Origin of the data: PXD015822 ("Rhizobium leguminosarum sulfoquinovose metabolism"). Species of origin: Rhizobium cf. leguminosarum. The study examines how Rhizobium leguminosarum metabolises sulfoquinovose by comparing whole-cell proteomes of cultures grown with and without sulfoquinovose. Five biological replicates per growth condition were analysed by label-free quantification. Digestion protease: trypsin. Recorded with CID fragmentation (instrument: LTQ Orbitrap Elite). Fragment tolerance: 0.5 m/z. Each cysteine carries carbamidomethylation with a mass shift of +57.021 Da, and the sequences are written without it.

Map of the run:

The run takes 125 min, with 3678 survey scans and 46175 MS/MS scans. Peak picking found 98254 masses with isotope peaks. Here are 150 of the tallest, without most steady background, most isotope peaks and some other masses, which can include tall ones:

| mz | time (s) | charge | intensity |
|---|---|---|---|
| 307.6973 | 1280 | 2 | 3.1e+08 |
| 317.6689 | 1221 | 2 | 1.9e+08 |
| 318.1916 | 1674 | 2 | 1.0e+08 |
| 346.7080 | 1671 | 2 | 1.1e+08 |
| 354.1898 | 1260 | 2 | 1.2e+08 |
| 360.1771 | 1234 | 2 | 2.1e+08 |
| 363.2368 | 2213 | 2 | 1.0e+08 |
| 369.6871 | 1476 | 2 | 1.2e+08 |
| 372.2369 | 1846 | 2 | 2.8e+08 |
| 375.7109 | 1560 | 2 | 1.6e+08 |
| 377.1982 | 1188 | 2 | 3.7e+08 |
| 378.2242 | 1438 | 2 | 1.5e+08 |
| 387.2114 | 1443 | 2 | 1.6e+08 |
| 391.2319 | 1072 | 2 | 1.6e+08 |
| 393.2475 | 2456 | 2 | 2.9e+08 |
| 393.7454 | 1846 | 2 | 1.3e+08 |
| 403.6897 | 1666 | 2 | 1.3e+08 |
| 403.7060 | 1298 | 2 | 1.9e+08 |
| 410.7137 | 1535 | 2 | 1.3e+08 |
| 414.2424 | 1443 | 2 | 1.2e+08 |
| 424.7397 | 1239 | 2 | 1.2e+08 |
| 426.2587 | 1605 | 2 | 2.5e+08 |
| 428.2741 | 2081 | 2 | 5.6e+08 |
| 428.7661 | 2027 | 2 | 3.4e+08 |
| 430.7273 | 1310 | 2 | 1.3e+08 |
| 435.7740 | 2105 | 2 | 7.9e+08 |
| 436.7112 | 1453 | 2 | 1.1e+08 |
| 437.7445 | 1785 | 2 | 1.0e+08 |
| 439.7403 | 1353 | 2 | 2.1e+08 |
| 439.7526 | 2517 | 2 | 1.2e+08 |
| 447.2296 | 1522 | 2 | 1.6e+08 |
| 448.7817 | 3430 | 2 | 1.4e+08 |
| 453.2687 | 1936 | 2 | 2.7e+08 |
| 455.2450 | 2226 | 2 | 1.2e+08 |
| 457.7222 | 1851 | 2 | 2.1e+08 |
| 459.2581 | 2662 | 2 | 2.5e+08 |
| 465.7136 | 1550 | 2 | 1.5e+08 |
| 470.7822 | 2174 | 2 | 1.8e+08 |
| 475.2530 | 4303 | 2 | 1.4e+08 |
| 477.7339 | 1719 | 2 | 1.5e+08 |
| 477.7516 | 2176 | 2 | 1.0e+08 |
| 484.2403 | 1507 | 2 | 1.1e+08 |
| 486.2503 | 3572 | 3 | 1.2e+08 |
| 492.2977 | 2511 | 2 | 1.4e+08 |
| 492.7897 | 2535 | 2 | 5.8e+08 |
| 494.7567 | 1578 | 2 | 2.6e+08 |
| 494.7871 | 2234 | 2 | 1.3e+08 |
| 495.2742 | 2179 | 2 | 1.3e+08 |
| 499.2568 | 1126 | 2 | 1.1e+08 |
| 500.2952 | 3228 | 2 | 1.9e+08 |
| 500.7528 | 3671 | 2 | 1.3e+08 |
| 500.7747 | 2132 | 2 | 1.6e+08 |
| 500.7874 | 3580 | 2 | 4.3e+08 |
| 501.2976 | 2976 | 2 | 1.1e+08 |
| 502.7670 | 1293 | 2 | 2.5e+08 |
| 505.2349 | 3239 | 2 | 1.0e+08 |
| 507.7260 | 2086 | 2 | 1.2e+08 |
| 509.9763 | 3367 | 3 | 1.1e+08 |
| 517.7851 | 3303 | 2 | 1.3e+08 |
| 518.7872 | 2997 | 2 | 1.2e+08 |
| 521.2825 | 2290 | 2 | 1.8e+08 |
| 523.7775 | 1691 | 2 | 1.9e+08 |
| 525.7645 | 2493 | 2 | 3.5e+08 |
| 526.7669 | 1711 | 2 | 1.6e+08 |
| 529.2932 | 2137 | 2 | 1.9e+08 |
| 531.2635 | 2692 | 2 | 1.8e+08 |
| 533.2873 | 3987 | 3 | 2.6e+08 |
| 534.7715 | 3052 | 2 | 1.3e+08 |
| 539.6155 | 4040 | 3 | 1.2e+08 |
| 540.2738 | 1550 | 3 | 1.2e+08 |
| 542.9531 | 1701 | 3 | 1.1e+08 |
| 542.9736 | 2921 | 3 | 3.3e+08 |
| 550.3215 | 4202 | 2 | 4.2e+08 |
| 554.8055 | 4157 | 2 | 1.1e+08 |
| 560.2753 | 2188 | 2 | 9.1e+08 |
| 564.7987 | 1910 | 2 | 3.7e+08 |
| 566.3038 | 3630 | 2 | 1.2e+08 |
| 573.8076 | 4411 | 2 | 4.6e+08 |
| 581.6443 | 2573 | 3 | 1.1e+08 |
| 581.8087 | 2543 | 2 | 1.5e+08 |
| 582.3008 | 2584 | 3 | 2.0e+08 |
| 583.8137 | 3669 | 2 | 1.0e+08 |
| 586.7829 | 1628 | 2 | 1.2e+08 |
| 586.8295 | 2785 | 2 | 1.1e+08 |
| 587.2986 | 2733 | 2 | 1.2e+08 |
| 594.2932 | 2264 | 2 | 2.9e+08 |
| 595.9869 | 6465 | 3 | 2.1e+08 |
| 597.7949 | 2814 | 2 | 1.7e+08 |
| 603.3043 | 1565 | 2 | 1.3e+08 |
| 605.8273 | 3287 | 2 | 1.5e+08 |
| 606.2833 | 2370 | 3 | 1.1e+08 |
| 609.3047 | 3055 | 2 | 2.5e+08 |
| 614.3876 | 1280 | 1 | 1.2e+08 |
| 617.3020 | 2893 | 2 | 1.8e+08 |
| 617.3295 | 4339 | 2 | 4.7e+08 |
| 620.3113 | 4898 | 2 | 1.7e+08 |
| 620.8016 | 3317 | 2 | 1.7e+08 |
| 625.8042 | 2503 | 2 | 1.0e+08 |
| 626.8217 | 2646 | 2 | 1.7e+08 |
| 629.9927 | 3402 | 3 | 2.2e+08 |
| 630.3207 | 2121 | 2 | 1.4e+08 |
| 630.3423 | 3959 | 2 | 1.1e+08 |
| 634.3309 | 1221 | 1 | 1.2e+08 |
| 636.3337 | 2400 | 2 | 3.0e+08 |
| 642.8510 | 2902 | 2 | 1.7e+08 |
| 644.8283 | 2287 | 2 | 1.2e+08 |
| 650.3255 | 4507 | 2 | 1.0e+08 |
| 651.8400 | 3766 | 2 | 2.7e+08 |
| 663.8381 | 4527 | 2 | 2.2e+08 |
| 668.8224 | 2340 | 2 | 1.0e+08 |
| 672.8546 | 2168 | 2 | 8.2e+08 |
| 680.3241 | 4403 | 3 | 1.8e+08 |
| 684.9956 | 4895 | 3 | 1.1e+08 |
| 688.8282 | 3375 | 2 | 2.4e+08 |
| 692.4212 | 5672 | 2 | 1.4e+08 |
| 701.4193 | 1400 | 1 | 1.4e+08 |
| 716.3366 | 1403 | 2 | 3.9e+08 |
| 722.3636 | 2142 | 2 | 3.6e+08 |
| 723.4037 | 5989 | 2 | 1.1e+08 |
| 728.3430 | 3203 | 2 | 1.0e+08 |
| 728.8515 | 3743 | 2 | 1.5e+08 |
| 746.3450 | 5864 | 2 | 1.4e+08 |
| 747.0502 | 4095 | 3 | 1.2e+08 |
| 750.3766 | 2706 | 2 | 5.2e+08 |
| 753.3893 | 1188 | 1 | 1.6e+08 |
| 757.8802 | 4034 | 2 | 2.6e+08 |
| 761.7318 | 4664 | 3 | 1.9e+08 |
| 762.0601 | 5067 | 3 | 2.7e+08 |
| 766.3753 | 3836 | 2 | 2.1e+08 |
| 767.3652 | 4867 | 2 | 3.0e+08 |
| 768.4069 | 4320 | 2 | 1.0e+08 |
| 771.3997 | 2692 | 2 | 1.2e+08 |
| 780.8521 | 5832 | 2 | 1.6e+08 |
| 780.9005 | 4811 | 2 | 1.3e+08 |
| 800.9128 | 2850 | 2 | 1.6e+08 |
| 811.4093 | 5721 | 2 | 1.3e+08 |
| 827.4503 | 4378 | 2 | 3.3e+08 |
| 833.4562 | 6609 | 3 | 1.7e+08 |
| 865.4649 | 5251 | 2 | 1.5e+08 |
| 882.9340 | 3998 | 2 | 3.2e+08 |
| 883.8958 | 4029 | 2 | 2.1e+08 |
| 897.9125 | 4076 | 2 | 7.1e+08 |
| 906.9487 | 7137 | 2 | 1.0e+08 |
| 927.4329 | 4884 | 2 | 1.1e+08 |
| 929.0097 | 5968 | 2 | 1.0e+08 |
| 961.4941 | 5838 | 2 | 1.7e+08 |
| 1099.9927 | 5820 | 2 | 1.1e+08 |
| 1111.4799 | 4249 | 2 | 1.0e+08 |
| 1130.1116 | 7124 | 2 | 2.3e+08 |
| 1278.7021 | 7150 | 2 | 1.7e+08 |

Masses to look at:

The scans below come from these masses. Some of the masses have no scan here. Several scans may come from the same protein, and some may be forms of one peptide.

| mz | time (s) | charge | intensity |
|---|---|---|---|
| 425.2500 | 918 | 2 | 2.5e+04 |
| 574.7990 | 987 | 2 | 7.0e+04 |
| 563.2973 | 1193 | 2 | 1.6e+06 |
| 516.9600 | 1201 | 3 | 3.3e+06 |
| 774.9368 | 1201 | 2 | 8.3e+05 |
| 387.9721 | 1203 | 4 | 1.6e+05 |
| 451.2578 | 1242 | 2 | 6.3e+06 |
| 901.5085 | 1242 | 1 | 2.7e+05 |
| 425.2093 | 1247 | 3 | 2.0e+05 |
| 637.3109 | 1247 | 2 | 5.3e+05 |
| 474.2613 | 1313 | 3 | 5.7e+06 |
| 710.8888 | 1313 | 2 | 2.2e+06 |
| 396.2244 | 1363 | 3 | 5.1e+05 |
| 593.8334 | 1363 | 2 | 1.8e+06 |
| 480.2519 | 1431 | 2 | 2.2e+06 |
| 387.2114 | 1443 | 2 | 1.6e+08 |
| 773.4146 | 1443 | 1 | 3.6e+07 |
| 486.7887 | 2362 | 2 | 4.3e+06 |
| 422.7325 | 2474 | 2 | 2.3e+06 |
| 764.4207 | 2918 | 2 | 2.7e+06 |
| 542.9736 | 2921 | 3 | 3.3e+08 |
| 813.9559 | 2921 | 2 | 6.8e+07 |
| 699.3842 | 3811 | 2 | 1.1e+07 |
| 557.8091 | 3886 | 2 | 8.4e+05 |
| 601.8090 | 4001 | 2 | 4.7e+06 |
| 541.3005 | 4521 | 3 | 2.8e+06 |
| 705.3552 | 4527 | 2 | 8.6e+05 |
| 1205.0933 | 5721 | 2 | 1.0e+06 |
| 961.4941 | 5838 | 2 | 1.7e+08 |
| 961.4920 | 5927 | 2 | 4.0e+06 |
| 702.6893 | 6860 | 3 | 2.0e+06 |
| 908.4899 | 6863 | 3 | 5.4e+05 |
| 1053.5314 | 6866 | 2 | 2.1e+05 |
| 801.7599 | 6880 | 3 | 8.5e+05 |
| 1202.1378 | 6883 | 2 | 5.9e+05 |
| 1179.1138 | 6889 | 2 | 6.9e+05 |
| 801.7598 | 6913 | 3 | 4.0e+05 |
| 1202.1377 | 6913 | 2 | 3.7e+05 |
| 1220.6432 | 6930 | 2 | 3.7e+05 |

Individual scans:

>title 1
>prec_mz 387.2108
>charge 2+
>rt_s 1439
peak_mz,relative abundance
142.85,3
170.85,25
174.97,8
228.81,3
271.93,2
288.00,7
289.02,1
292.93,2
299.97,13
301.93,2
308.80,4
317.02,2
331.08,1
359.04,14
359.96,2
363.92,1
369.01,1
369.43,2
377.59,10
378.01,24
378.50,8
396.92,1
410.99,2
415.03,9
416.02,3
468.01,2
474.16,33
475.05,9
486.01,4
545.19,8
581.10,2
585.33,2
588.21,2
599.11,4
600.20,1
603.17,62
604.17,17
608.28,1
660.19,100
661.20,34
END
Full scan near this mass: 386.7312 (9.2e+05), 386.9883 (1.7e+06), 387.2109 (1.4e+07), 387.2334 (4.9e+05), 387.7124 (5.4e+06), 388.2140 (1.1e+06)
Peak annotations:
y1 +R 174.97
y2 +I 288.00
y3 +A 359.04
y4 +D 474.16
y5 +E 603.17
y5^2 301.93
y6 +G 660.19
b2 +IG 170.85
b3 +E 299.97
b4 +D 415.03
b5 +A 486.01
b6 +I 599.11
b6-18 581.10
a2 142.85
precursor-18^2 378.01
y3 iso1 359.96
b4 iso1 416.02
y4 iso1 475.05
b6 iso1 600.20
y5 iso1 604.17
y6 iso1 661.20
Match: IGEDAIR, probability 95%
Protein: Elongation factor Tu (tuf, A0A6B2GJR3, Rhizobium laguerreae)

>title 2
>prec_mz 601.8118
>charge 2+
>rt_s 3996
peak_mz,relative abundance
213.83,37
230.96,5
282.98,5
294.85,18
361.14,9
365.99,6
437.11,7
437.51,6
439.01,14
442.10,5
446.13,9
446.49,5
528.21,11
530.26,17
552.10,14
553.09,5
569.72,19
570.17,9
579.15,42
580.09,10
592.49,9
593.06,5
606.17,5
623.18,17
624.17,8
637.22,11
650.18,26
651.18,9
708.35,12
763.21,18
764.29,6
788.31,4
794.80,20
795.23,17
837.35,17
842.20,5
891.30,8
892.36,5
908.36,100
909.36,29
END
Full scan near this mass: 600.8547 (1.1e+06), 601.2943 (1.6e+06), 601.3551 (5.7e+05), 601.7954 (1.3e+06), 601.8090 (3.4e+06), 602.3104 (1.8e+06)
Peak annotations:
y3 +LTK 361.14
y5 +YI 637.22
y6 +A 708.35
y7 +E 837.35
y8 +A 908.36
y9^2 +M(ox) 528.21
b2 +FM(ox) 294.85
b3 +A 365.99
b7 842.20
y2-17 230.96
y8-17 891.30
precursor-18^2 592.49
y8-17 iso1 892.36
y8 iso1 909.36
Match: FM(ox)AEAYILTK, probability 99%
Protein: Elongation factor Tu (tuf, A0A6B2GJR3, Rhizobium laguerreae)

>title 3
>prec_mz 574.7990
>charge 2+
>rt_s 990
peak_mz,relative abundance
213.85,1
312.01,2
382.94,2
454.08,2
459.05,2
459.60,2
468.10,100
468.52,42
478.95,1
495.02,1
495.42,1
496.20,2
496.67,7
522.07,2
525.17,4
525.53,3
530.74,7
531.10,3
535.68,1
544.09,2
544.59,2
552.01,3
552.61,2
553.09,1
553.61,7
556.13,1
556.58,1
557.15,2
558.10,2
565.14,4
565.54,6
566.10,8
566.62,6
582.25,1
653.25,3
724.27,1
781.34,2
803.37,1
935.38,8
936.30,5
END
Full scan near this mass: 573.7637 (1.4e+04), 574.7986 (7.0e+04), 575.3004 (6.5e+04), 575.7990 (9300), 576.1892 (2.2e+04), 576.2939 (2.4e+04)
Peak annotations:
y5 582.25
y6 +A 653.25
y8 +GA 781.34
y10 +PG 935.38
y10^2 468.10
y11^2 +N 525.17
b6 496.20
y5-17 565.14
y10 iso1 936.30
Match: VNPGGAAQAAHR, probability 99%
Protein: Phytanoyl-CoA dioxygenase (HLI17_25065, A0A7Y2R970, Rhizobium laguerreae)

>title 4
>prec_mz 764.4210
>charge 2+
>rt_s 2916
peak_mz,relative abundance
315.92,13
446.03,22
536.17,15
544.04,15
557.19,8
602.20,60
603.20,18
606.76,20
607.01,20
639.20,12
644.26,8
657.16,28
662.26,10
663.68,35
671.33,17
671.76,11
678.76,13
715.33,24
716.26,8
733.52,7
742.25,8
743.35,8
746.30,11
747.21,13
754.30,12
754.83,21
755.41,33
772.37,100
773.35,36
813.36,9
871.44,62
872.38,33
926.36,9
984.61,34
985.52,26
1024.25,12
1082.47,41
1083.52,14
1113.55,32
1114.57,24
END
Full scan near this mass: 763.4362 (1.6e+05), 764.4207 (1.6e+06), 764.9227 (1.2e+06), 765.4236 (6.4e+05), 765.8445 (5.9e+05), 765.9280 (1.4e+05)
Peak annotations:
y4 446.03
y5 +R 602.20
y6 +I 715.33
y7 +G 772.37
y8 +V 871.44
y9 +I 984.61
y10 +E 1113.55
y10^2 557.19
y11^2 +V 607.01
y12^2 +E 671.33
b3 +GEE 315.92
b5 +VE 544.04
b6 +I 657.16
b8 +VG 813.36
b9 +I 926.36
b10 +R 1082.47
y7-18 754.30
y12-18^2 662.26
b6-18 639.20
precursor-18^2 755.41
y5 iso1 603.20
y6 iso1 716.26
y7 iso1 773.35
y8 iso1 872.38
y9 iso1 985.52
b10 iso1 1083.52
y10 iso1 1114.57
Match: GEEVEIVGIRPTTK, probability 99%
Protein: Elongation factor Tu (tuf, A0A6B2GJR3, Rhizobium laguerreae)

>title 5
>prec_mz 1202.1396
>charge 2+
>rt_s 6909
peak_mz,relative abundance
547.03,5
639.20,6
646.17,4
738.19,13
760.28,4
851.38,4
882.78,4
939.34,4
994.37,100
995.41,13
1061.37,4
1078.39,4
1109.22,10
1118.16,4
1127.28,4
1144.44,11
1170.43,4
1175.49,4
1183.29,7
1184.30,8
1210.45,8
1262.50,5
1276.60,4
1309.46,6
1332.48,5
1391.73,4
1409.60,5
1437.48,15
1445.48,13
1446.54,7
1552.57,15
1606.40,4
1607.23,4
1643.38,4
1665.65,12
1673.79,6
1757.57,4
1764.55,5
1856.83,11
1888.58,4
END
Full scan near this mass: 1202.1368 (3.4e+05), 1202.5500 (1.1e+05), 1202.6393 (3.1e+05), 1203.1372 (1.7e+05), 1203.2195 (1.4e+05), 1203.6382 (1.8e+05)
Peak annotations:
y5 547.03
y6 +V 646.17
y7 +N 760.28
y9 +PH 994.37
y10 +D 1109.22
y11 +T 1210.45
y12 +V 1309.46
y13 +Q 1437.48
y14 +D 1552.57
y15 +L 1665.65
y16^2 +V 882.78
y17^2 +L 939.34
y21^2 1144.44
b6 639.20
b7 +V 738.19
b8 +L 851.38
b13 1409.60
b17 1856.83
b11-18 1175.49
b12-18 1276.60
y9 iso1 995.41
Match: DSPLLLVLDQVTDPHNVGAIMR, probability 99%
Protein: 23S rRNA (Guanosine(2251)-2'-O)-methyltransferase RlmB (A4U53_14385, A0A179BYU7, Rhizobium leguminosarum)

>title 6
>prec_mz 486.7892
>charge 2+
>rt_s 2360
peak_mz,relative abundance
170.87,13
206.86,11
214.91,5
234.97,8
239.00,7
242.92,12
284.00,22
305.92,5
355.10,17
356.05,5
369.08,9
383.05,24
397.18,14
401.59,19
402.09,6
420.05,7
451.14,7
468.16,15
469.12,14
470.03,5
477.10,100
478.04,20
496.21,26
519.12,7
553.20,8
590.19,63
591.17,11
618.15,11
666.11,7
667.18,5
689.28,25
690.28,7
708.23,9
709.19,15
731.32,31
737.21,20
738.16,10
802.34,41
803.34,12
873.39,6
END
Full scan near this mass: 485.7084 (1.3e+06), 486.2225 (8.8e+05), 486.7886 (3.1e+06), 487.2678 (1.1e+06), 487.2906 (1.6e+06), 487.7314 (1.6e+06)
Peak annotations:
y4 420.05
y5 +G 477.10
y5^2 239.00
y6 +L 590.19
y7 +V 689.28
y8 +L 802.34
y8^2 401.59
y9 +A 873.39
b2 +VA 170.87
b3 +L 284.00
b4 +V 383.05
b5 +L 496.21
b6 +G 553.20
y4-18 402.09
a4 355.10
y5 iso1 478.04
y6 iso1 591.17
y7 iso1 690.28
y8 iso1 803.34
Match: VALVLGSEGK, probability 99%
Protein: 23S rRNA (Guanosine(2251)-2'-O)-methyltransferase RlmB (A4U53_14385, A0A179BYU7, Rhizobium leguminosarum)

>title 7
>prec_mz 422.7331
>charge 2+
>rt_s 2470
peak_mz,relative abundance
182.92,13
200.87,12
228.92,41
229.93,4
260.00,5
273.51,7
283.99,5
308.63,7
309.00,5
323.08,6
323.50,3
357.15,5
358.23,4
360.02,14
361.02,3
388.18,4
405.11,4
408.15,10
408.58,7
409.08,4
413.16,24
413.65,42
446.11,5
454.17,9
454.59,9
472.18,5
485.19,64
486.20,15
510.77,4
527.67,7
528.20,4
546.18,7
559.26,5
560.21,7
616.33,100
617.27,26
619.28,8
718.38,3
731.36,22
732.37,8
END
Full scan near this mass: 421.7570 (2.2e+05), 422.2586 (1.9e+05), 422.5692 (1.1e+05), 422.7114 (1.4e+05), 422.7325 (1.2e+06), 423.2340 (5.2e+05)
Peak annotations:
y2 +IK 260.00
y4 +GA 388.18
y5 +P 485.19
y6 +M 616.33
y6^2 308.63
y7 +D 731.36
b2 +LD 228.92
b3 +M 360.02
a2 200.87
precursor-18^2 413.65
b3 iso1 361.02
y5 iso1 486.20
y6 iso1 617.27
y7 iso1 732.37
Match: LDMPGAIK, probability 90%
Protein: 23S rRNA (Guanosine(2251)-2'-O)-methyltransferase RlmB (A4U53_14385, A0A179BYU7, Rhizobium leguminosarum)

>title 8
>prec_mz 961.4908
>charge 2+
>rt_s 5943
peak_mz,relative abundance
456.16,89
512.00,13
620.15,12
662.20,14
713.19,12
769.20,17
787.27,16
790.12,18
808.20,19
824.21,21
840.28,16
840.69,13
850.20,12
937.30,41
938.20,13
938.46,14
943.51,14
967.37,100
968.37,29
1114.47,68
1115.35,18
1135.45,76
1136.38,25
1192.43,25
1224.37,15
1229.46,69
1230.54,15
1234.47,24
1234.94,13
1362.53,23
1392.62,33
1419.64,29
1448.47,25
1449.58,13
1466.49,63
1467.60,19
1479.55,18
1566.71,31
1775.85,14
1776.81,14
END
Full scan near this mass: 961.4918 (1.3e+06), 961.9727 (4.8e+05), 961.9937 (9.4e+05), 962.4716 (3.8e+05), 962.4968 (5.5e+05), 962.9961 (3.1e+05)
Peak annotations:
y4 456.16
y9 967.37
y10 +F 1114.47
y11 +D 1229.46
y12 +Y 1392.62
y13 +S 1479.55
y14 +S 1566.71
y15^2 +L 840.28
b7 808.20
b11 1224.37
b13 +EI 1466.49
b5-18 512.00
b7-18 790.12
b8-18 937.30
b13-18 1448.47
b16 or y16-17 1775.85
b8-18 iso1 938.20
y9 iso1 968.37
y10 iso1 1115.35
y11 iso1 1230.54
b13-18 iso1 1449.58
b13 iso1 1467.60
Match: ELLSSYDFPGDEIPIVK, probability 99%
Protein: Elongation factor Tu (tuf, A0A6B2GJR3, Rhizobium laguerreae)

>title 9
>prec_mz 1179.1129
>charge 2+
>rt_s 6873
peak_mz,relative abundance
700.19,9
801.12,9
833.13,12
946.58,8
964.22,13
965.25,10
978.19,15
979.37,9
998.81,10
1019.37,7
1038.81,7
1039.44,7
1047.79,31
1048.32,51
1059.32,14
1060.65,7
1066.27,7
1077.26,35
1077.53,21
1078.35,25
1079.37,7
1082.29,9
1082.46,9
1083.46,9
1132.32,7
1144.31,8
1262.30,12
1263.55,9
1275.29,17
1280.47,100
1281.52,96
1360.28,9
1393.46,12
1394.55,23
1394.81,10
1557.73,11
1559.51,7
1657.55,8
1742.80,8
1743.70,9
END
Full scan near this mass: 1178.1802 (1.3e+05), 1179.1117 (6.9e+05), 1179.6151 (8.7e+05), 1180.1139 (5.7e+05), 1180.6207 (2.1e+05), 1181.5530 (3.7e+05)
Peak annotations:
y6 700.19
y9 +PER 1082.46
y11 +PT 1280.47
y12 +I 1393.46
y15 +DAY 1742.80
b8 801.12
b9 +Y 964.22
b10 +I 1077.26
b12 +PT 1275.29
b15 +PER 1657.55
b19^2 1048.32
b10-18 1059.32
b19-18^2 1038.81
y11 iso1 1281.52
y15 iso1 1743.70
Match: ELMAAVDAYIPTPERPINLPF, probability 90%
Protein: Elongation factor Tu (tuf, A0A6B2GJR3, Rhizobium laguerreae)

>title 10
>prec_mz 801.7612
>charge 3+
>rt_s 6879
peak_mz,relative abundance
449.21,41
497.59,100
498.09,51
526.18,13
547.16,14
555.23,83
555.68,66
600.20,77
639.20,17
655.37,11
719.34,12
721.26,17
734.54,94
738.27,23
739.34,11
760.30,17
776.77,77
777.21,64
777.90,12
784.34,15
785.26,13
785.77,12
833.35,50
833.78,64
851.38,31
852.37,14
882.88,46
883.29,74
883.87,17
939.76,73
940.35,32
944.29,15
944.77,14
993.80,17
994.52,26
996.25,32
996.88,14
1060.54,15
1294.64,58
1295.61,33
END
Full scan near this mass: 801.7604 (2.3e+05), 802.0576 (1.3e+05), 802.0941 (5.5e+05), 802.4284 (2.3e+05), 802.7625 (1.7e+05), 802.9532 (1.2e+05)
The same neutral mass as scan 5, at another charge and at about the same time. The peaks in common include that scan's b6, b7, b8, y5, y7, y9 and y17^2.
Peak annotations:
y5 547.16
y7 +NV 760.30
y8^2 +H 449.21
y9 +P 994.52
y10^2 +D 555.23
y12^2 +VT 655.37
y13^2 +Q 719.34
y14^2 +D 776.77
y15^2 +L 833.78
y16^2 +V 883.29
y17^2 +L 939.76
y18^2 +L 996.25
y20^3 +PL 734.54
b5 526.18
b6 +L 639.20
b7 +V 738.27
b8 +L 851.38
b12 1294.64
b7-17 721.26
b7 iso1 739.34
b8 iso1 852.37
b12 iso1 1295.61
Match: DSPLLLVLDQVTDPHNVGAIMR, probability 99%
Protein: 23S rRNA (Guanosine(2251)-2'-O)-methyltransferase RlmB (A4U53_14385, A0A179BYU7, Rhizobium leguminosarum)

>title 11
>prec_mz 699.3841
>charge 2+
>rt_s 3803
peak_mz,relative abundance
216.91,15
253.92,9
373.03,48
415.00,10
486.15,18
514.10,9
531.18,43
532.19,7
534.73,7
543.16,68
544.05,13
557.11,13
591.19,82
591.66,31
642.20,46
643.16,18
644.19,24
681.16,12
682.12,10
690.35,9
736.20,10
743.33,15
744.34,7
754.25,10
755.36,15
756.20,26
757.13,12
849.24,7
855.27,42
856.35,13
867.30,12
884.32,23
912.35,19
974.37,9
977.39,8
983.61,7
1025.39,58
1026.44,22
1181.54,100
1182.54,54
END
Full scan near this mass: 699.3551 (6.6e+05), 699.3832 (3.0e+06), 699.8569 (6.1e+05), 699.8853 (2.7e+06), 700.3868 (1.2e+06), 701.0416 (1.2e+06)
Peak annotations:
y2 +PT 216.91
y3 +R 373.03
y4 +I 486.15
y5 +G 543.16
y6 +V 642.20
y7 +I 755.36
y8 +E 884.32
y9 +V 983.61
b4 415.00
b5 +V 514.10
b6 +E 643.16
b7 +I 756.20
b8 +V 855.27
b9 +G 912.35
b10 +I 1025.39
b11 +R 1181.54
b11^2 591.19
y8-17 867.30
precursor-18^2 690.35
y5 iso1 544.05
b7 iso1 757.13
b8 iso1 856.35
b10 iso1 1026.44
b11 iso1 1182.54
Match: VGEEVEIVGIRPT, probability 99%
Protein: Elongation factor Tu (tuf, A0A6B2GJR3, Rhizobium laguerreae)

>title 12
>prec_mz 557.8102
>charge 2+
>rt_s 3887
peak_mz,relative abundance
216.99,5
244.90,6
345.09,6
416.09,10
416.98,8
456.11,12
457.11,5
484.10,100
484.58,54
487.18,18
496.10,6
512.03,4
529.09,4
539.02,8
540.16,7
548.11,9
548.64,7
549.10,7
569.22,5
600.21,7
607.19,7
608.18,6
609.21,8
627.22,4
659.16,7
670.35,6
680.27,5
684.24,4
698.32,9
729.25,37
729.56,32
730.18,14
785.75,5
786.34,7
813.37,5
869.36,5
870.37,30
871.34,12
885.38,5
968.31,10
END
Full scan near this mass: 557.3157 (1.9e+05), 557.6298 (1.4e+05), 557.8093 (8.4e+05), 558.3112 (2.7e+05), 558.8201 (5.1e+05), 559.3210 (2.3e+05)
Compared with scan 8, this peptide measures about 807.36 Da lighter. The peaks in common include that scan's y4. Moved by the same mass: that scan's b11 to 416.98 (b4 here), b13 to 659.16 (b6 here).
Peak annotations:
y4 456.11
y5 +I 569.22
y6 +E 698.32
y7 +D 813.37
y8 +G 870.37
y9^2 +P 484.10
b2 +FP 244.90
b4 +GD 416.98
b6 +EI 659.16
b8 +PI 869.36
b9 +V 968.31
y6-18 680.27
a2 216.99
precursor-18^2 548.64
y4 iso1 457.11
y8 iso1 871.34
Match: FPGDEIPIVK, probability 99%
Protein: Elongation factor Tu (tuf, A0A6B2GJR3, Rhizobium laguerreae)

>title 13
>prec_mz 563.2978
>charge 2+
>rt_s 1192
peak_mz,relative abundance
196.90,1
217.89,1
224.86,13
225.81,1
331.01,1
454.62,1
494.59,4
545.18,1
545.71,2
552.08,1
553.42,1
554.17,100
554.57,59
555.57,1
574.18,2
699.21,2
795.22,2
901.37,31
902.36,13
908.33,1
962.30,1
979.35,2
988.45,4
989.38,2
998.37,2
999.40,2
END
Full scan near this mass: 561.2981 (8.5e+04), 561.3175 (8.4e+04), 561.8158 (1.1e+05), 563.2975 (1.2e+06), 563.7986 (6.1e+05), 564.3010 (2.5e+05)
Peak annotations:
y6 574.18
y9 +PTE 901.37
y10 +S 988.45
y10^2 494.59
b2 +HS 224.86
b5 +PTE 552.08
b8 +SGV 795.22
b9 +L 908.33
b10 +A 979.35
precursor-18^2 554.17
y9 iso1 902.36
y10 iso1 989.38
Match: HSPTESGVLAK, probability 99%
Protein: 23S rRNA (Guanosine(2251)-2'-O)-methyltransferase RlmB (A4U53_14385, A0A179BYU7, Rhizobium leguminosarum)

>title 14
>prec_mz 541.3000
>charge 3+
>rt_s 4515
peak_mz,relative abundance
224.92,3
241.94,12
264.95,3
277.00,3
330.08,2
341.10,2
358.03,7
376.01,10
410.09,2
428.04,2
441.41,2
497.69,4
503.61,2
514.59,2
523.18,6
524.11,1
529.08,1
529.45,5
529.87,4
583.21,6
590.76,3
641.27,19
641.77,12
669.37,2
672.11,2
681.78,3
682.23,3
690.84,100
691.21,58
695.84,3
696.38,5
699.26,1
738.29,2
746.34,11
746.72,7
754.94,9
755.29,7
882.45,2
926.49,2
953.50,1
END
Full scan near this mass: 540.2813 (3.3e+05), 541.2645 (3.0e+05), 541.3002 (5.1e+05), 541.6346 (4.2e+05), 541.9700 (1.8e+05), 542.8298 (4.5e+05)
Peak annotations:
y5 583.21
y6 +L 696.38
y8 +DA 882.45
y9 +A 953.50
y11^2 +NL 590.76
y12^2 +T 641.77
y13^2 +V 690.84
y14^2 +Q 754.94
b2 +IQ 241.94
b3 +V 341.10
b9 926.49
y7-17^2 376.01
y13-18^2 681.78
y14-17^2 or y14-18^2 746.34
Match: IQVTNLADALGELHK, probability 99%
Protein: 23S rRNA (Guanosine(2251)-2'-O)-methyltransferase RlmB (A4U53_14385, A0A179BYU7, Rhizobium leguminosarum)

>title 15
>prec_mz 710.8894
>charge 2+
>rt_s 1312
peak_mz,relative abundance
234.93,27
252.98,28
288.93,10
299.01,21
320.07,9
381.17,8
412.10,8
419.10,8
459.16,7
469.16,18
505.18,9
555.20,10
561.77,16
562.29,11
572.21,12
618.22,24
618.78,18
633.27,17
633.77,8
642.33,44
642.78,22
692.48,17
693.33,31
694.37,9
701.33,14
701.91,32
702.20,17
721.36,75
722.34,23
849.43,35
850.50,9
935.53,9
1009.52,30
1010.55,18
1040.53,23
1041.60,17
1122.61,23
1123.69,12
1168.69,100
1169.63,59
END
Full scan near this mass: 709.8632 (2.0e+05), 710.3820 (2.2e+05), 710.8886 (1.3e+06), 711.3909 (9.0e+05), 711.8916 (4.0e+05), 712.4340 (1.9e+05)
Peak annotations:
y2 +PH 252.98
y3 +K 381.17
y7 721.36
y8 +K 849.43
y9 +C 1009.52
y9^2 505.18
y10 +L 1122.61
y10^2 561.77
y11^2 +I 618.22
b3 +GQI 299.01
b4 +L 412.10
b5 +C 572.21
b10 1040.53
b11 +K 1168.69
b5-17 555.20
precursor-18^2 701.91
y7 iso1 722.34
y8 iso1 850.50
y9 iso1 1010.55
b10 iso1 1041.60
y10 iso1 1123.69
b11 iso1 1169.63
Match: GQILCKPGSVKPH, probability 99%
Protein: Elongation factor Tu (tuf, A0A6B2GJR3, Rhizobium laguerreae)

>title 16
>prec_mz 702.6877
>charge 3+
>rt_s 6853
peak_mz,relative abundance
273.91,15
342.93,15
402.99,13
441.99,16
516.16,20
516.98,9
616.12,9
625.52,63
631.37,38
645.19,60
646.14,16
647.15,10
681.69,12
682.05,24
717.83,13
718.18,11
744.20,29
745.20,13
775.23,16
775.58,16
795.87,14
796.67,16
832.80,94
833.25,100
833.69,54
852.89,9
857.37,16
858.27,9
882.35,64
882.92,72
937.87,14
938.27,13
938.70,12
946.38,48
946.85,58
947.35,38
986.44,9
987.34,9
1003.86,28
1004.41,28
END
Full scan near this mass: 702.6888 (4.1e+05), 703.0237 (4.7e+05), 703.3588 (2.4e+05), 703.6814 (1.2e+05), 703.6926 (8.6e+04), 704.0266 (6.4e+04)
Peak annotations:
y2 +VR 273.91
y3 +E 402.99
y4 +L 516.16
y5 +E 645.19
y6 +V 744.20
y7 +L 857.37
y8 +E 986.44
y12^2 717.83
y13^2 +D 775.23
y14^2 +D 833.25
y15^2 +V 882.92
y16^2 +Q 946.85
y17^2 +D 1003.86
b3 +VDQ 342.93
b4 +V 441.99
b11^2 625.52
b12^2 +L 681.69
b14^2 +VE 795.87
b11-18^2 616.12
y4 iso1 516.98
y5 iso1 646.14
y6 iso1 745.20
y7 iso1 858.27
Match: VDQVDDAELLELVELEVR and a sodium ion in place of a proton (+21.982 Da), position not fixed by the fragments, probability 90%
Protein: Elongation factor Tu (tuf, A0A6B2GJR3, Rhizobium laguerreae)

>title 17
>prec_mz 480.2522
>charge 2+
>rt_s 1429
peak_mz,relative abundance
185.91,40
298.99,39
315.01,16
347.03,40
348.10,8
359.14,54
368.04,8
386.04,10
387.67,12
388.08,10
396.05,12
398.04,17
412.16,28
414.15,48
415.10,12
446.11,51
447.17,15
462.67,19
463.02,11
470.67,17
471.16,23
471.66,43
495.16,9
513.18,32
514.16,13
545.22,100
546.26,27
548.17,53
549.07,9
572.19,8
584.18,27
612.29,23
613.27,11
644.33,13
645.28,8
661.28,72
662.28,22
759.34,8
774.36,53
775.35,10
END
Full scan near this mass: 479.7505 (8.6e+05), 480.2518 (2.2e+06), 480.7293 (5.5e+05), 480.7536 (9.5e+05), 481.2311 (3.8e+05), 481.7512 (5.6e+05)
Compared with scan 15, this peptide measures about 461.27 Da lighter. Recurring here: scan 15's b3, b4 and b5. Shifted by that mass, divided by the ion's charge: scan 15's y8 to 388.08 (y4 here), y9 to 548.17 (y5 here), y10 to 661.28 (y6 here), y11^2 to 387.67 (y7^2 here).
Peak annotations:
y4 388.08
y5 +C 548.17
y6 +L 661.28
y7 +I 774.36
y7^2 387.67
b2 +GQ 185.91
b3 +I 298.99
b4 +L 412.16
b5 +C 572.19
precursor-18^2 471.66
y5 iso1 549.07
y6 iso1 662.28
y7 iso1 775.35
Match: GQILCKPGS, probability 98%
Protein: Elongation factor Tu (tuf, A0A6B2GJR3, Rhizobium laguerreae)

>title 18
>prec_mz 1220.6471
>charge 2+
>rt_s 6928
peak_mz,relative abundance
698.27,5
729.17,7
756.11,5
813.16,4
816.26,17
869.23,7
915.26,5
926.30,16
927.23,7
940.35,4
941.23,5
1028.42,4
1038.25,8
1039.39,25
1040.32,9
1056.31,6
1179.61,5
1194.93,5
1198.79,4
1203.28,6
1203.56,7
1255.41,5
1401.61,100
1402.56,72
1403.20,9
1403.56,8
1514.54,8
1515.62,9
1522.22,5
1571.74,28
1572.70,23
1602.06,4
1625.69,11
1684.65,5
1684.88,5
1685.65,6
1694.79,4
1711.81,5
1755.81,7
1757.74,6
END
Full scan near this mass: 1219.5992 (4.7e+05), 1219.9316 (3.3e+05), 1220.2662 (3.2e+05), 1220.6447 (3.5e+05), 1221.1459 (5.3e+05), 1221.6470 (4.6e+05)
Peak annotations:
y6 729.17
y7 +S 816.26
y8 +V 915.26
y9 +I 1028.42
y12 +PFE 1401.61
y13 +I 1514.54
y14 +G 1571.74
y15 +L 1684.65
y16 +A 1755.81
b7 756.11
b8 +L 869.23
b9 +G 926.30
b10 +I 1039.39
b16 1711.81
b9 iso1 927.23
b10 iso1 1040.32
y12 iso1 1402.56
y13 iso1 1515.62
y14 iso1 1572.70
Match: LEVDVEALGIPFEIVSPQEIDK, probability 90%
Protein: 23S rRNA (Guanosine(2251)-2'-O)-methyltransferase RlmB (A4U53_14385, A0A179BYU7, Rhizobium leguminosarum)

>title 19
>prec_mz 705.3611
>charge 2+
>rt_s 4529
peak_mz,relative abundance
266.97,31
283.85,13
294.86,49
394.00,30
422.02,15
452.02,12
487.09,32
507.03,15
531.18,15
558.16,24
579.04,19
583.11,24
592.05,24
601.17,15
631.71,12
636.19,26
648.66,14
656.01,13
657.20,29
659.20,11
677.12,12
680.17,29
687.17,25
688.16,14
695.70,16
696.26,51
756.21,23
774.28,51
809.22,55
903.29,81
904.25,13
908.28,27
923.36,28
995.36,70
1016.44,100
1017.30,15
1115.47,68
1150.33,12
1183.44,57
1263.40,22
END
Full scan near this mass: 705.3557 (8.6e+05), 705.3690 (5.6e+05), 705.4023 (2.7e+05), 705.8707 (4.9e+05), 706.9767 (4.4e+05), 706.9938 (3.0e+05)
Peak annotations:
y5 579.04
y6 +T 680.17
y7 +E 809.22
y8 +V 908.28
y9 +S 995.36
y11 +GM 1183.44
y11^2 592.05
y12^2 +L 648.66
b6 601.17
b6-18 or y11-18^2 583.11
precursor-18^2 696.26
Match: ILGMSVETFAEGR, probability 90%
Protein: Glyoxalase (A4A59_10870, A0A154INT3, Rhizobium leguminosarum)

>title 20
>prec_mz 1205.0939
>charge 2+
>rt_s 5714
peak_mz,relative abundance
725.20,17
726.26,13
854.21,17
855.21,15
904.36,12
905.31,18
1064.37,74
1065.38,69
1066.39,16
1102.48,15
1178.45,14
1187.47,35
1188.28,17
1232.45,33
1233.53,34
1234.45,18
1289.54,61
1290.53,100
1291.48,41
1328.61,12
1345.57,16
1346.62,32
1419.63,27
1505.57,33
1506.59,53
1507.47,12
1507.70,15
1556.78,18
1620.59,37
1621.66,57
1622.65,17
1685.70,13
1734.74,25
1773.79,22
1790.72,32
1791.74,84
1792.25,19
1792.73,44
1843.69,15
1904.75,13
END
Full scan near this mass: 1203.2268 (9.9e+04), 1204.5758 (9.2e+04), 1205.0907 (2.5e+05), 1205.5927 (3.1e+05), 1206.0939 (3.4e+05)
Peak annotations:
y7 725.20
y8 +E 854.21
y10 +PL 1064.37
y12 +PA 1232.45
y13 +G 1289.54
y15 +SE 1505.57
y16 +D 1620.59
y18 +GL 1790.72
b9 904.36
b14 1345.57
y18-17 1773.79
b11-18 1102.48
Match: LGFSTIGLDSEGPAPLEGTFSGEK, probability 90%
Protein: 23S rRNA (Guanosine(2251)-2'-O)-methyltransferase RlmB (A4U53_14385, A0A179BYU7, Rhizobium leguminosarum)

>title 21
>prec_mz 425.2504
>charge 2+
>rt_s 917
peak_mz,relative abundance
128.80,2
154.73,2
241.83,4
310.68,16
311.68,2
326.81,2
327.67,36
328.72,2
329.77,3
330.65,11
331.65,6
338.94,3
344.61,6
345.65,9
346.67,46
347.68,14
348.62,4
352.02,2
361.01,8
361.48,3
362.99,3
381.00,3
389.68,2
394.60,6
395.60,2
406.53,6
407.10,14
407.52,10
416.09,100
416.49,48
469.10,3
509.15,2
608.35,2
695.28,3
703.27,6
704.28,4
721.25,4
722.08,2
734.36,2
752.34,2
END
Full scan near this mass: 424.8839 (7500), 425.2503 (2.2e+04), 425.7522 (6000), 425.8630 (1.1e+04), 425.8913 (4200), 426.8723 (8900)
Peak annotations:
y3 +PHK 381.00
y4 +K 509.15
y5 +V 608.35
y6 +S 695.28
y7 +G 752.34
b2 +PG 154.73
b3 +S 241.83
b5 +VK 469.10
b7 +PH 703.27
y3-18 362.99
y7-18 734.36
precursor-18^2 416.09
Match: PGSVKPHK, probability 80%
Protein: Elongation factor Tu (tuf, A0A6B2GJR3, Rhizobium laguerreae), if the peptide is right

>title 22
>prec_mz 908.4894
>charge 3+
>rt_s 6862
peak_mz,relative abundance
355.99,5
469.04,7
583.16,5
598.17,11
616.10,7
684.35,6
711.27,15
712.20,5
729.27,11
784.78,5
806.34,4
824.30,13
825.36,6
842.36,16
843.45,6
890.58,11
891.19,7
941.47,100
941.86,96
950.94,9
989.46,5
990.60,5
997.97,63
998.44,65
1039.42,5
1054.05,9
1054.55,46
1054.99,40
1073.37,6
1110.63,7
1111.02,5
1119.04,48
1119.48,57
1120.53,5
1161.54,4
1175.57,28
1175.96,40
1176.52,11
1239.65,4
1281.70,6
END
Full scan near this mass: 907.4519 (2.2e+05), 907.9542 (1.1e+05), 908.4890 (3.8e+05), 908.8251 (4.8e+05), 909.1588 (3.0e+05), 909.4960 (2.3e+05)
Peak annotations:
y5 583.16
y12 1281.70
y17^2 941.47
y18^2 +I 998.44
y19^2 +L 1054.55
y20^2 +E 1119.48
y21^2 +L 1175.96
y23^2 +GA 1239.65
b7 616.10
b8 +L 729.27
b9 +I 842.36
b5-18 355.99
b6-18 469.04
b7-18 598.17
b8-18 711.27
b9-18 824.30
b8-18 iso1 712.20
b9-18 iso1 825.36
b9 iso1 843.45
Match: SASGALELIPYIQVTNLADALGELHK, probability 90%
Protein: 23S rRNA (Guanosine(2251)-2'-O)-methyltransferase RlmB (A4U53_14385, A0A179BYU7, Rhizobium leguminosarum)

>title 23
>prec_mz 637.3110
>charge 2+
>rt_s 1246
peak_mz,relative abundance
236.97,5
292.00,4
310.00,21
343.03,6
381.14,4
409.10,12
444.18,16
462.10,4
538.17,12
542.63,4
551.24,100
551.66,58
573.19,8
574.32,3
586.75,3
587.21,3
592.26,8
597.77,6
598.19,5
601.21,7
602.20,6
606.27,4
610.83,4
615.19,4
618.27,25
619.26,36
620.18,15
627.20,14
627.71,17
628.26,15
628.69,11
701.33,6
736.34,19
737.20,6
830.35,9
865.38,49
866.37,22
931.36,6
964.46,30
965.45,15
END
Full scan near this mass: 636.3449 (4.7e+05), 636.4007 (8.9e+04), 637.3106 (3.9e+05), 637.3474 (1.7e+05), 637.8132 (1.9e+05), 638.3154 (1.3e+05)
Peak annotations:
y3 +PAR 343.03
y4 +T 444.18
y5 +E 573.19
y6 +Y 736.34
y7 +E 865.38
y8 +V 964.46
y9^2 +H 551.24
y10^2 +A 586.75
b3 +TAH 310.00
b4 +V 409.10
b5 +E 538.17
b6 +Y 701.33
b7 +E 830.35
b8 +T 931.36
b3-18 292.00
a4 381.14
precursor-18^2 628.26
y5 iso1 574.32
y6 iso1 737.20
y7 iso1 866.37
y8 iso1 965.45
Match: TAHVEYETPAR, probability 99%
Protein: Elongation factor Tu (tuf, A0A6B2GJR3, Rhizobium laguerreae)

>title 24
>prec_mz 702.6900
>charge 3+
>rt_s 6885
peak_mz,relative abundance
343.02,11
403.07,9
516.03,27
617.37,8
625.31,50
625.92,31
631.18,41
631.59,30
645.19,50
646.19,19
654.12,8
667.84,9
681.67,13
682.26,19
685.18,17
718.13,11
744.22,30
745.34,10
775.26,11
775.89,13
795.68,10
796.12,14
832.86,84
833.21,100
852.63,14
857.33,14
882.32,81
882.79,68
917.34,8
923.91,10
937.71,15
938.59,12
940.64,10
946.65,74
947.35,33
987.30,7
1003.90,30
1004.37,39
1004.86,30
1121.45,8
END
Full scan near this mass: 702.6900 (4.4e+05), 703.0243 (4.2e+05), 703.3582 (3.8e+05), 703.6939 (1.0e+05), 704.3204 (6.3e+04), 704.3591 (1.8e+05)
Same precursor as scan 16. A modification may sit on another residue here, which would move the fragments between the two sites. The peaks in common include scan 16's y3, y4, y5, y6, y7, y12^2, y14^2 and y16^2.
Peak annotations:
y3 +EVR 403.07
y4 +L 516.03
y5 +E 645.19
y6 +V 744.22
y7 +L 857.33
y9 +LE(na) 1121.45
y12^2 +AEL 718.13
y13^2 +D 775.89
y14^2 +D 833.21
y15^2 +V 882.32
y16^2 +Q 946.65
y17^2 +D 1004.37
b3 +VDQ 343.02
b11^2 625.31
b12^2 +L 681.67
b14^2 +VE 796.12
b15^2 +L 852.63
b16^2 +E 917.34
b6-18 654.12
y5 iso1 646.19
y6 iso1 745.34
Match: VDQVDDAELLELVELEVR with a sodium ion in place of a proton (+21.982 Da) (unlocalised), probability 90%
Protein: Elongation factor Tu (tuf, A0A6B2GJR3, Rhizobium laguerreae)

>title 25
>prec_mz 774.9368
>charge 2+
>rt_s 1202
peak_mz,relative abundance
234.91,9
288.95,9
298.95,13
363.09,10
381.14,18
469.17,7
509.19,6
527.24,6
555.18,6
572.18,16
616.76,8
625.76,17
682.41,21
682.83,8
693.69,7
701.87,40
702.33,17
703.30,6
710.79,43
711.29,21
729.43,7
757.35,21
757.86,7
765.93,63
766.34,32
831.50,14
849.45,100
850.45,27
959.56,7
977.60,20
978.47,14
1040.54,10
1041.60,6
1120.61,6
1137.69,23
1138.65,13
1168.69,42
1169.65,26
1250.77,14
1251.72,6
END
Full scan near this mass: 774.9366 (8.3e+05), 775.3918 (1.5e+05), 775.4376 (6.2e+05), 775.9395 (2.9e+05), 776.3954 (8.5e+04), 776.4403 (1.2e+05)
Relative to scan 15, this peptide measures about 128.09 Da heavier. Recurring here: scan 15's b3, b5, b10 and b11. Moved by the same mass: that scan's y2 to 381.14 (y3 here), y3 to 509.19 (y4 here), y7 to 849.45 (y8 here), y8 to 977.60 (y9 here), y9 to 1137.69 (y10 here).
Peak annotations:
y3 +PHK 381.14
y4 +K 509.19
y8 849.45
y9 +K 977.60
y10 +C 1137.69
y11 +L 1250.77
y11^2 625.76
y12^2 +I 682.83
b3 +GQI 298.95
b5 +LC 572.18
b10 1040.54
b11 +K 1168.69
b13^2 +PH 701.87
y3-18 363.09
y8-18 831.50
y9-18 959.56
y10-17 1120.61
y11-18^2 616.76
b5-17 555.18
precursor-18^2 765.93
y8 iso1 850.45
y9 iso1 978.47
b10 iso1 1041.60
y10 iso1 1138.65
b11 iso1 1169.65
y11 iso1 1251.72
Match: GQILCKPGSVKPHK, probability 99%
Protein: Elongation factor Tu (tuf, A0A6B2GJR3, Rhizobium laguerreae)

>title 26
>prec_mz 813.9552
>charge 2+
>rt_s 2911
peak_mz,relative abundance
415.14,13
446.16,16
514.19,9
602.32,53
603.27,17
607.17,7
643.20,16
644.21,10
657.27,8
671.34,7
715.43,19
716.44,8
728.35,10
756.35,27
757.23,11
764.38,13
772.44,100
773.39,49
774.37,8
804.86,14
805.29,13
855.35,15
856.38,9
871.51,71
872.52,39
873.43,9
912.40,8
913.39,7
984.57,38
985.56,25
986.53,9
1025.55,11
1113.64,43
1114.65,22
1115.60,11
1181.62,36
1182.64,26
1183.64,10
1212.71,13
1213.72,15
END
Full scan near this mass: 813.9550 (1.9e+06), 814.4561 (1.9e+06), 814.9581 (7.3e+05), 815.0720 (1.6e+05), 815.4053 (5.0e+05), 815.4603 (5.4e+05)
Relative to scan 4, the neutral mass is about 99.07 Da heavier. Recurring here: scan 4's y5, y6, y7, y8, y9, y10, y11^2 and y12^2. Shifted by that mass: that scan's b3 to 415.14 (b4 here), b5 to 643.20 (b6 here), b6 to 756.35 (b7 here), b8 to 912.40 (b9 here), b9 to 1025.55 (b10 here).
Peak annotations:
y4 446.16
y5 +R 602.32
y6 +I 715.43
y7 +G 772.44
y8 +V 871.51
y9 +I 984.57
y10 +E 1113.64
y11 +V 1212.71
y11^2 607.17
y12^2 +E 671.34
y14^2 +GE 764.38
b4 415.14
b5 +V 514.19
b6 +E 643.20
b7 +I 756.35
b8 +V 855.35
b9 +G 912.40
b10 +I 1025.55
b11 +R 1181.62
a7 728.35
precursor-18^2 804.86
y5 iso1 603.27
y6 iso1 716.44
b7 iso1 757.23
y7 iso1 773.39
b8 iso1 856.38
y8 iso1 872.52
y9 iso1 985.56
y10 iso1 1114.65
b11 iso1 1182.64
Match: VGEEVEIVGIRPTTK, probability 99%
Protein: Elongation factor Tu (tuf, A0A6B2GJR3, Rhizobium laguerreae)

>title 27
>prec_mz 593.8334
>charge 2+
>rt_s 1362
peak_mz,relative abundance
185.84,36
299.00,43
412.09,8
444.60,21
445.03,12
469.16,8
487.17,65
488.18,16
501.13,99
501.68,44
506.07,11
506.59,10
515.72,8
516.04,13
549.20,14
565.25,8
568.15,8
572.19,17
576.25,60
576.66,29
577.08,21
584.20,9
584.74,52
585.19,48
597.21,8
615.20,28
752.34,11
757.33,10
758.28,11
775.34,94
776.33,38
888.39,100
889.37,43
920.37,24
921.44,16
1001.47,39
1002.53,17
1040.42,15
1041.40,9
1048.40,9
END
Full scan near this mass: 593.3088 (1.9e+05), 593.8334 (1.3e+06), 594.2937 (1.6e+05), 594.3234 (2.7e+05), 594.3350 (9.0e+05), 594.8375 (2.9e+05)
Compared with scan 17, this peptide measures about 227.16 Da heavier. Recurring here: that scan's b2, b3, b4 and b5. Shifted by that mass, divided by the ion's charge: that scan's y4 to 615.20 (y6 here), y5 to 775.34 (y7 here), y6 to 888.39 (y8 here), y7 to 1001.47 (y9 here), y7^2 to 501.13 (y9^2 here).
Peak annotations:
y5 487.17
y6 +K 615.20
y7 +C 775.34
y8 +L 888.39
y8^2 444.60
y9 +I 1001.47
y9^2 501.13
y10^2 +Q 565.25
b2 +GQ 185.84
b3 +I 299.00
b4 +L 412.09
b5 +C 572.19
b10 1040.42
y5-18 469.16
y6-18 597.21
y7-18 757.33
y7-17 758.28
precursor-18^2 584.74
y5 iso1 488.18
y7 iso1 776.33
y8 iso1 889.37
y9 iso1 1002.53
b10 iso1 1041.40
Match: GQILCKPGSVK, probability 99%
Protein: Elongation factor Tu (tuf, A0A6B2GJR3, Rhizobium laguerreae)

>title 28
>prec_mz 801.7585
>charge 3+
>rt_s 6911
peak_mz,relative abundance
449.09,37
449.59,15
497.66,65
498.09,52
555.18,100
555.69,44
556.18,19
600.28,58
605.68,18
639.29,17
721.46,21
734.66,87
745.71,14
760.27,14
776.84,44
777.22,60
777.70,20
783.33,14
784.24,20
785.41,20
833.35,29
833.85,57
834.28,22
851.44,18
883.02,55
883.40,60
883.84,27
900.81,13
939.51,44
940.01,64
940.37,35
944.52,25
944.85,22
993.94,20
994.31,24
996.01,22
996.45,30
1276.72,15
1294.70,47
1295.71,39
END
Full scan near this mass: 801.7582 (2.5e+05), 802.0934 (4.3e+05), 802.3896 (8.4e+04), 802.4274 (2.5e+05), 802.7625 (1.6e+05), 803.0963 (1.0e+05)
The same precursor as scan 10. Shared peaks include scan 10's y8^2, y9, y14^2, y15^2, y16^2, y17^2, y18^2 and y20^3.
Peak annotations:
y7 760.27
y8^2 +H 449.59
y9 +P 994.31
y11^2 +TD 605.68
y14^2 +DQV 777.22
y15^2 +L 833.85
y16^2 +V 883.40
y17^2 +L 939.51
y18^2 +L 996.45
y20^3 +PL 734.66
b6 639.29
b8 +VL 851.44
b12 1294.70
b12-18 1276.72
b12 iso1 1295.71
Match: DSPLLLVLDQVTDPHNVGAIMR, probability 90%
Protein: 23S rRNA (Guanosine(2251)-2'-O)-methyltransferase RlmB (A4U53_14385, A0A179BYU7, Rhizobium leguminosarum)

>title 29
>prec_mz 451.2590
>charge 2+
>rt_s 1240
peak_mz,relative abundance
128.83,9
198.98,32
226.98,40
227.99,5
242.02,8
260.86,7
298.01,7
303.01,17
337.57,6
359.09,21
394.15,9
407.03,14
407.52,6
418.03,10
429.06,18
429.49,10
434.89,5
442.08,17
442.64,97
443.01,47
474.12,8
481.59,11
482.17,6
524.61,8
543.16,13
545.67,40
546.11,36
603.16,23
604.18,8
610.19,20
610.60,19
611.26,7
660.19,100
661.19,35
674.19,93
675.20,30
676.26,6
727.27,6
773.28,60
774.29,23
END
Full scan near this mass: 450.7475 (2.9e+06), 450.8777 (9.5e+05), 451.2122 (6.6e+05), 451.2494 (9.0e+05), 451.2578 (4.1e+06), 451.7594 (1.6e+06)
Relative to scan 1, this peptide measures about 128.10 Da heavier. The peaks in common include that scan's y3, y4, y5 and y6. Shifted by that mass: scan 1's b4 to 543.16 (b5 here), b6 to 727.27 (b7 here).
Peak annotations:
y3 +AIR 359.09
y4 +D 474.12
y5 +E 603.16
y6 +G 660.19
y7 +I 773.28
b2 +KI 242.02
b5 +GED 543.16
b7 +AI 727.27
precursor-18^2 442.08
y5 iso1 604.18
y6 iso1 661.19
y7 iso1 774.29
Match: KIGEDAIR, probability 95%
Protein: Elongation factor Tu (tuf, A0A6B2GJR3, Rhizobium laguerreae)

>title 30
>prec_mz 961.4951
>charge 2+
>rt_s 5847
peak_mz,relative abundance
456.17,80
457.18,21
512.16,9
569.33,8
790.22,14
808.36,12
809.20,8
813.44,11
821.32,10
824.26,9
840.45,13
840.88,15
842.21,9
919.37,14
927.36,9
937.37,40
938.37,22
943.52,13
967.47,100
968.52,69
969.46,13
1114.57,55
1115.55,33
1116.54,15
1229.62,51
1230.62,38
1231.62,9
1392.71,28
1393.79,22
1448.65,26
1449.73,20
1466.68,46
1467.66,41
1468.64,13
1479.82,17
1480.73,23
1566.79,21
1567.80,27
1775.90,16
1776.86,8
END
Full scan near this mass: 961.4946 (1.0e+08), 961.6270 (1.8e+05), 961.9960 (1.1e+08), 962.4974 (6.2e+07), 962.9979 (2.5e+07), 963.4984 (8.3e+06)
Same precursor as scan 8, but 2 min earlier. Recurring here: scan 8's y4, y9, y10, y11, y12, y13, y14 and y15^2.
Peak annotations:
y4 456.17
y5 +I 569.33
y7 +DE 813.44
y9 +PG 967.47
y10 +F 1114.57
y11 +D 1229.62
y12 +Y 1392.71
y13 +S 1479.82
y14 +S 1566.79
y15^2 +L 840.45
b7 808.36
b13 1466.68
b16 +PIV 1775.90
b5-18 512.16
b7-18 790.22
b8-18 937.37
b13-18 1448.65
y4 iso1 457.18
b7 iso1 809.20
b8-18 iso1 938.37
y9 iso1 968.52
y10 iso1 1115.55
y11 iso1 1230.62
y12 iso1 1393.79
b13-18 iso1 1449.73
b13 iso1 1467.66
b16 iso1 1776.86
Match: ELLSSYDFPGDEIPIVK, probability 99%
Protein: Elongation factor Tu (tuf, A0A6B2GJR3, Rhizobium laguerreae)

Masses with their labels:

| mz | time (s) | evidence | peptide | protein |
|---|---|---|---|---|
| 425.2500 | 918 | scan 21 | PGSVKPHK (uncertain) | tuf, if the peptide is right |
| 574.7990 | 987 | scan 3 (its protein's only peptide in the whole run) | VNPGGAAQAAHR | Phytanoyl-CoA dioxygenase (A0A7Y2R970) (rests on one peptide) |
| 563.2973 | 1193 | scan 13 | HSPTESGVLAK | 23S rRNA (Guanosine(2251)-2'-O)-methyltransferase RlmB (A0A179BYU7) |
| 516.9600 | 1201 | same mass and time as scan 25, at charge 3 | GQILCKPGSVKPHK | tuf |
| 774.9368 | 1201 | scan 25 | GQILCKPGSVKPHK | tuf |
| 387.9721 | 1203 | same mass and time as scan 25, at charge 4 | GQILCKPGSVKPHK | tuf |
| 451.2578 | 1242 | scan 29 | KIGEDAIR | tuf |
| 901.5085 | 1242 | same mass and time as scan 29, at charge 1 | KIGEDAIR | tuf |
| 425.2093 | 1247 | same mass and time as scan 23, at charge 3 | TAHVEYETPAR | tuf |
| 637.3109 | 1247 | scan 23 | TAHVEYETPAR | tuf |
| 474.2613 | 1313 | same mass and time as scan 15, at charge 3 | GQILCKPGSVKPH | tuf |
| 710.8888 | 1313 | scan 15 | GQILCKPGSVKPH | tuf |
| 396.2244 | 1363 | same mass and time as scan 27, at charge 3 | GQILCKPGSVK | tuf |
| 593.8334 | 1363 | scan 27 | GQILCKPGSVK | tuf |
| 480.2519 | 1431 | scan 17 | GQILCKPGS | tuf |
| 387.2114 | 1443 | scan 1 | IGEDAIR | tuf |
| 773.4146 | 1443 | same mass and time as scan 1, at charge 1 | IGEDAIR | tuf |
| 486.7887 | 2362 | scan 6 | VALVLGSEGK | 23S rRNA (Guanosine(2251)-2'-O)-methyltransferase RlmB (A0A179BYU7) |
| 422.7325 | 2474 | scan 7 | LDMPGAIK | 23S rRNA (Guanosine(2251)-2'-O)-methyltransferase RlmB (A0A179BYU7) |
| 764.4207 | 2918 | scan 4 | GEEVEIVGIRPTTK | tuf |
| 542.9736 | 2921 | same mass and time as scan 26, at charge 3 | VGEEVEIVGIRPTTK | tuf |
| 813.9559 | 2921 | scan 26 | VGEEVEIVGIRPTTK | tuf |
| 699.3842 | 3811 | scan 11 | VGEEVEIVGIRPT | tuf |
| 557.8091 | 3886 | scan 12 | FPGDEIPIVK | tuf |
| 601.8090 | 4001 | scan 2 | FM(ox)AEAYILTK | tuf |
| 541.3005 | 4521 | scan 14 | IQVTNLADALGELHK | 23S rRNA (Guanosine(2251)-2'-O)-methyltransferase RlmB (A0A179BYU7) |
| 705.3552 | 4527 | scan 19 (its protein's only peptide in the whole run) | ILGMSVETFAEGR | Glyoxalase (A0A154INT3) (rests on one peptide) |
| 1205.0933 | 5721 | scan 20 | LGFSTIGLDSEGPAPLEGTFSGEK | 23S rRNA (Guanosine(2251)-2'-O)-methyltransferase RlmB (A0A179BYU7) |
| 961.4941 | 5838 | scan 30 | ELLSSYDFPGDEIPIVK | tuf |
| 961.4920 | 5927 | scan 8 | ELLSSYDFPGDEIPIVK | tuf |
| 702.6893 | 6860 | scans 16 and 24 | VDQVDDAELLELVELEVR with a sodium ion in place of a proton (+21.982 Da); the site is not settled | tuf |
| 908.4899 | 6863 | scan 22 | SASGALELIPYIQVTNLADALGELHK | 23S rRNA (Guanosine(2251)-2'-O)-methyltransferase RlmB (A0A179BYU7) |
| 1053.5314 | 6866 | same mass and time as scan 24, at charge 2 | VDQVDDAELLELVELEVR with a sodium ion in place of a proton (+21.982 Da); the site is not settled | tuf |
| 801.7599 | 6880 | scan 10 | DSPLLLVLDQVTDPHNVGAIMR | 23S rRNA (Guanosine(2251)-2'-O)-methyltransferase RlmB (A0A179BYU7) |
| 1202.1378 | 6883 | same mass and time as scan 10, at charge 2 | DSPLLLVLDQVTDPHNVGAIMR | 23S rRNA (Guanosine(2251)-2'-O)-methyltransferase RlmB (A0A179BYU7) |
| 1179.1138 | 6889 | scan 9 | ELMAAVDAYIPTPERPINLPF | tuf |
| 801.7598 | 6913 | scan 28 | DSPLLLVLDQVTDPHNVGAIMR | 23S rRNA (Guanosine(2251)-2'-O)-methyltransferase RlmB (A0A179BYU7) |
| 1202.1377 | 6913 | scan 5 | DSPLLLVLDQVTDPHNVGAIMR | 23S rRNA (Guanosine(2251)-2'-O)-methyltransferase RlmB (A0A179BYU7) |
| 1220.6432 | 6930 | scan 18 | LEVDVEALGIPFEIVSPQEIDK | 23S rRNA (Guanosine(2251)-2'-O)-methyltransferase RlmB (A0A179BYU7) |

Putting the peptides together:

- Scans 1, 2, 4, 8, 9, 11, 12, 15, 16, 17, 23, 24, 25, 26, 27, 29 and 30: 15 peptides of Elongation factor Tu (tuf, A0A6B2GJR3, Rhizobium laguerreae). These scans cover residues 60-70, 133-167, 180-208, 236-250, 287-300 and 302-311 of its 391 residues. Scan 21 may belong here too.
- Scans 5, 6, 7, 10, 13, 14, 18, 20, 22 and 28: 8 peptides of 23S rRNA (Guanosine(2251)-2'-O)-methyltransferase RlmB (A4U53_14385, A0A179BYU7, Rhizobium leguminosarum). These scans cover residues 96-117, 145-166, 182-252 and 268-275 of its 296 residues.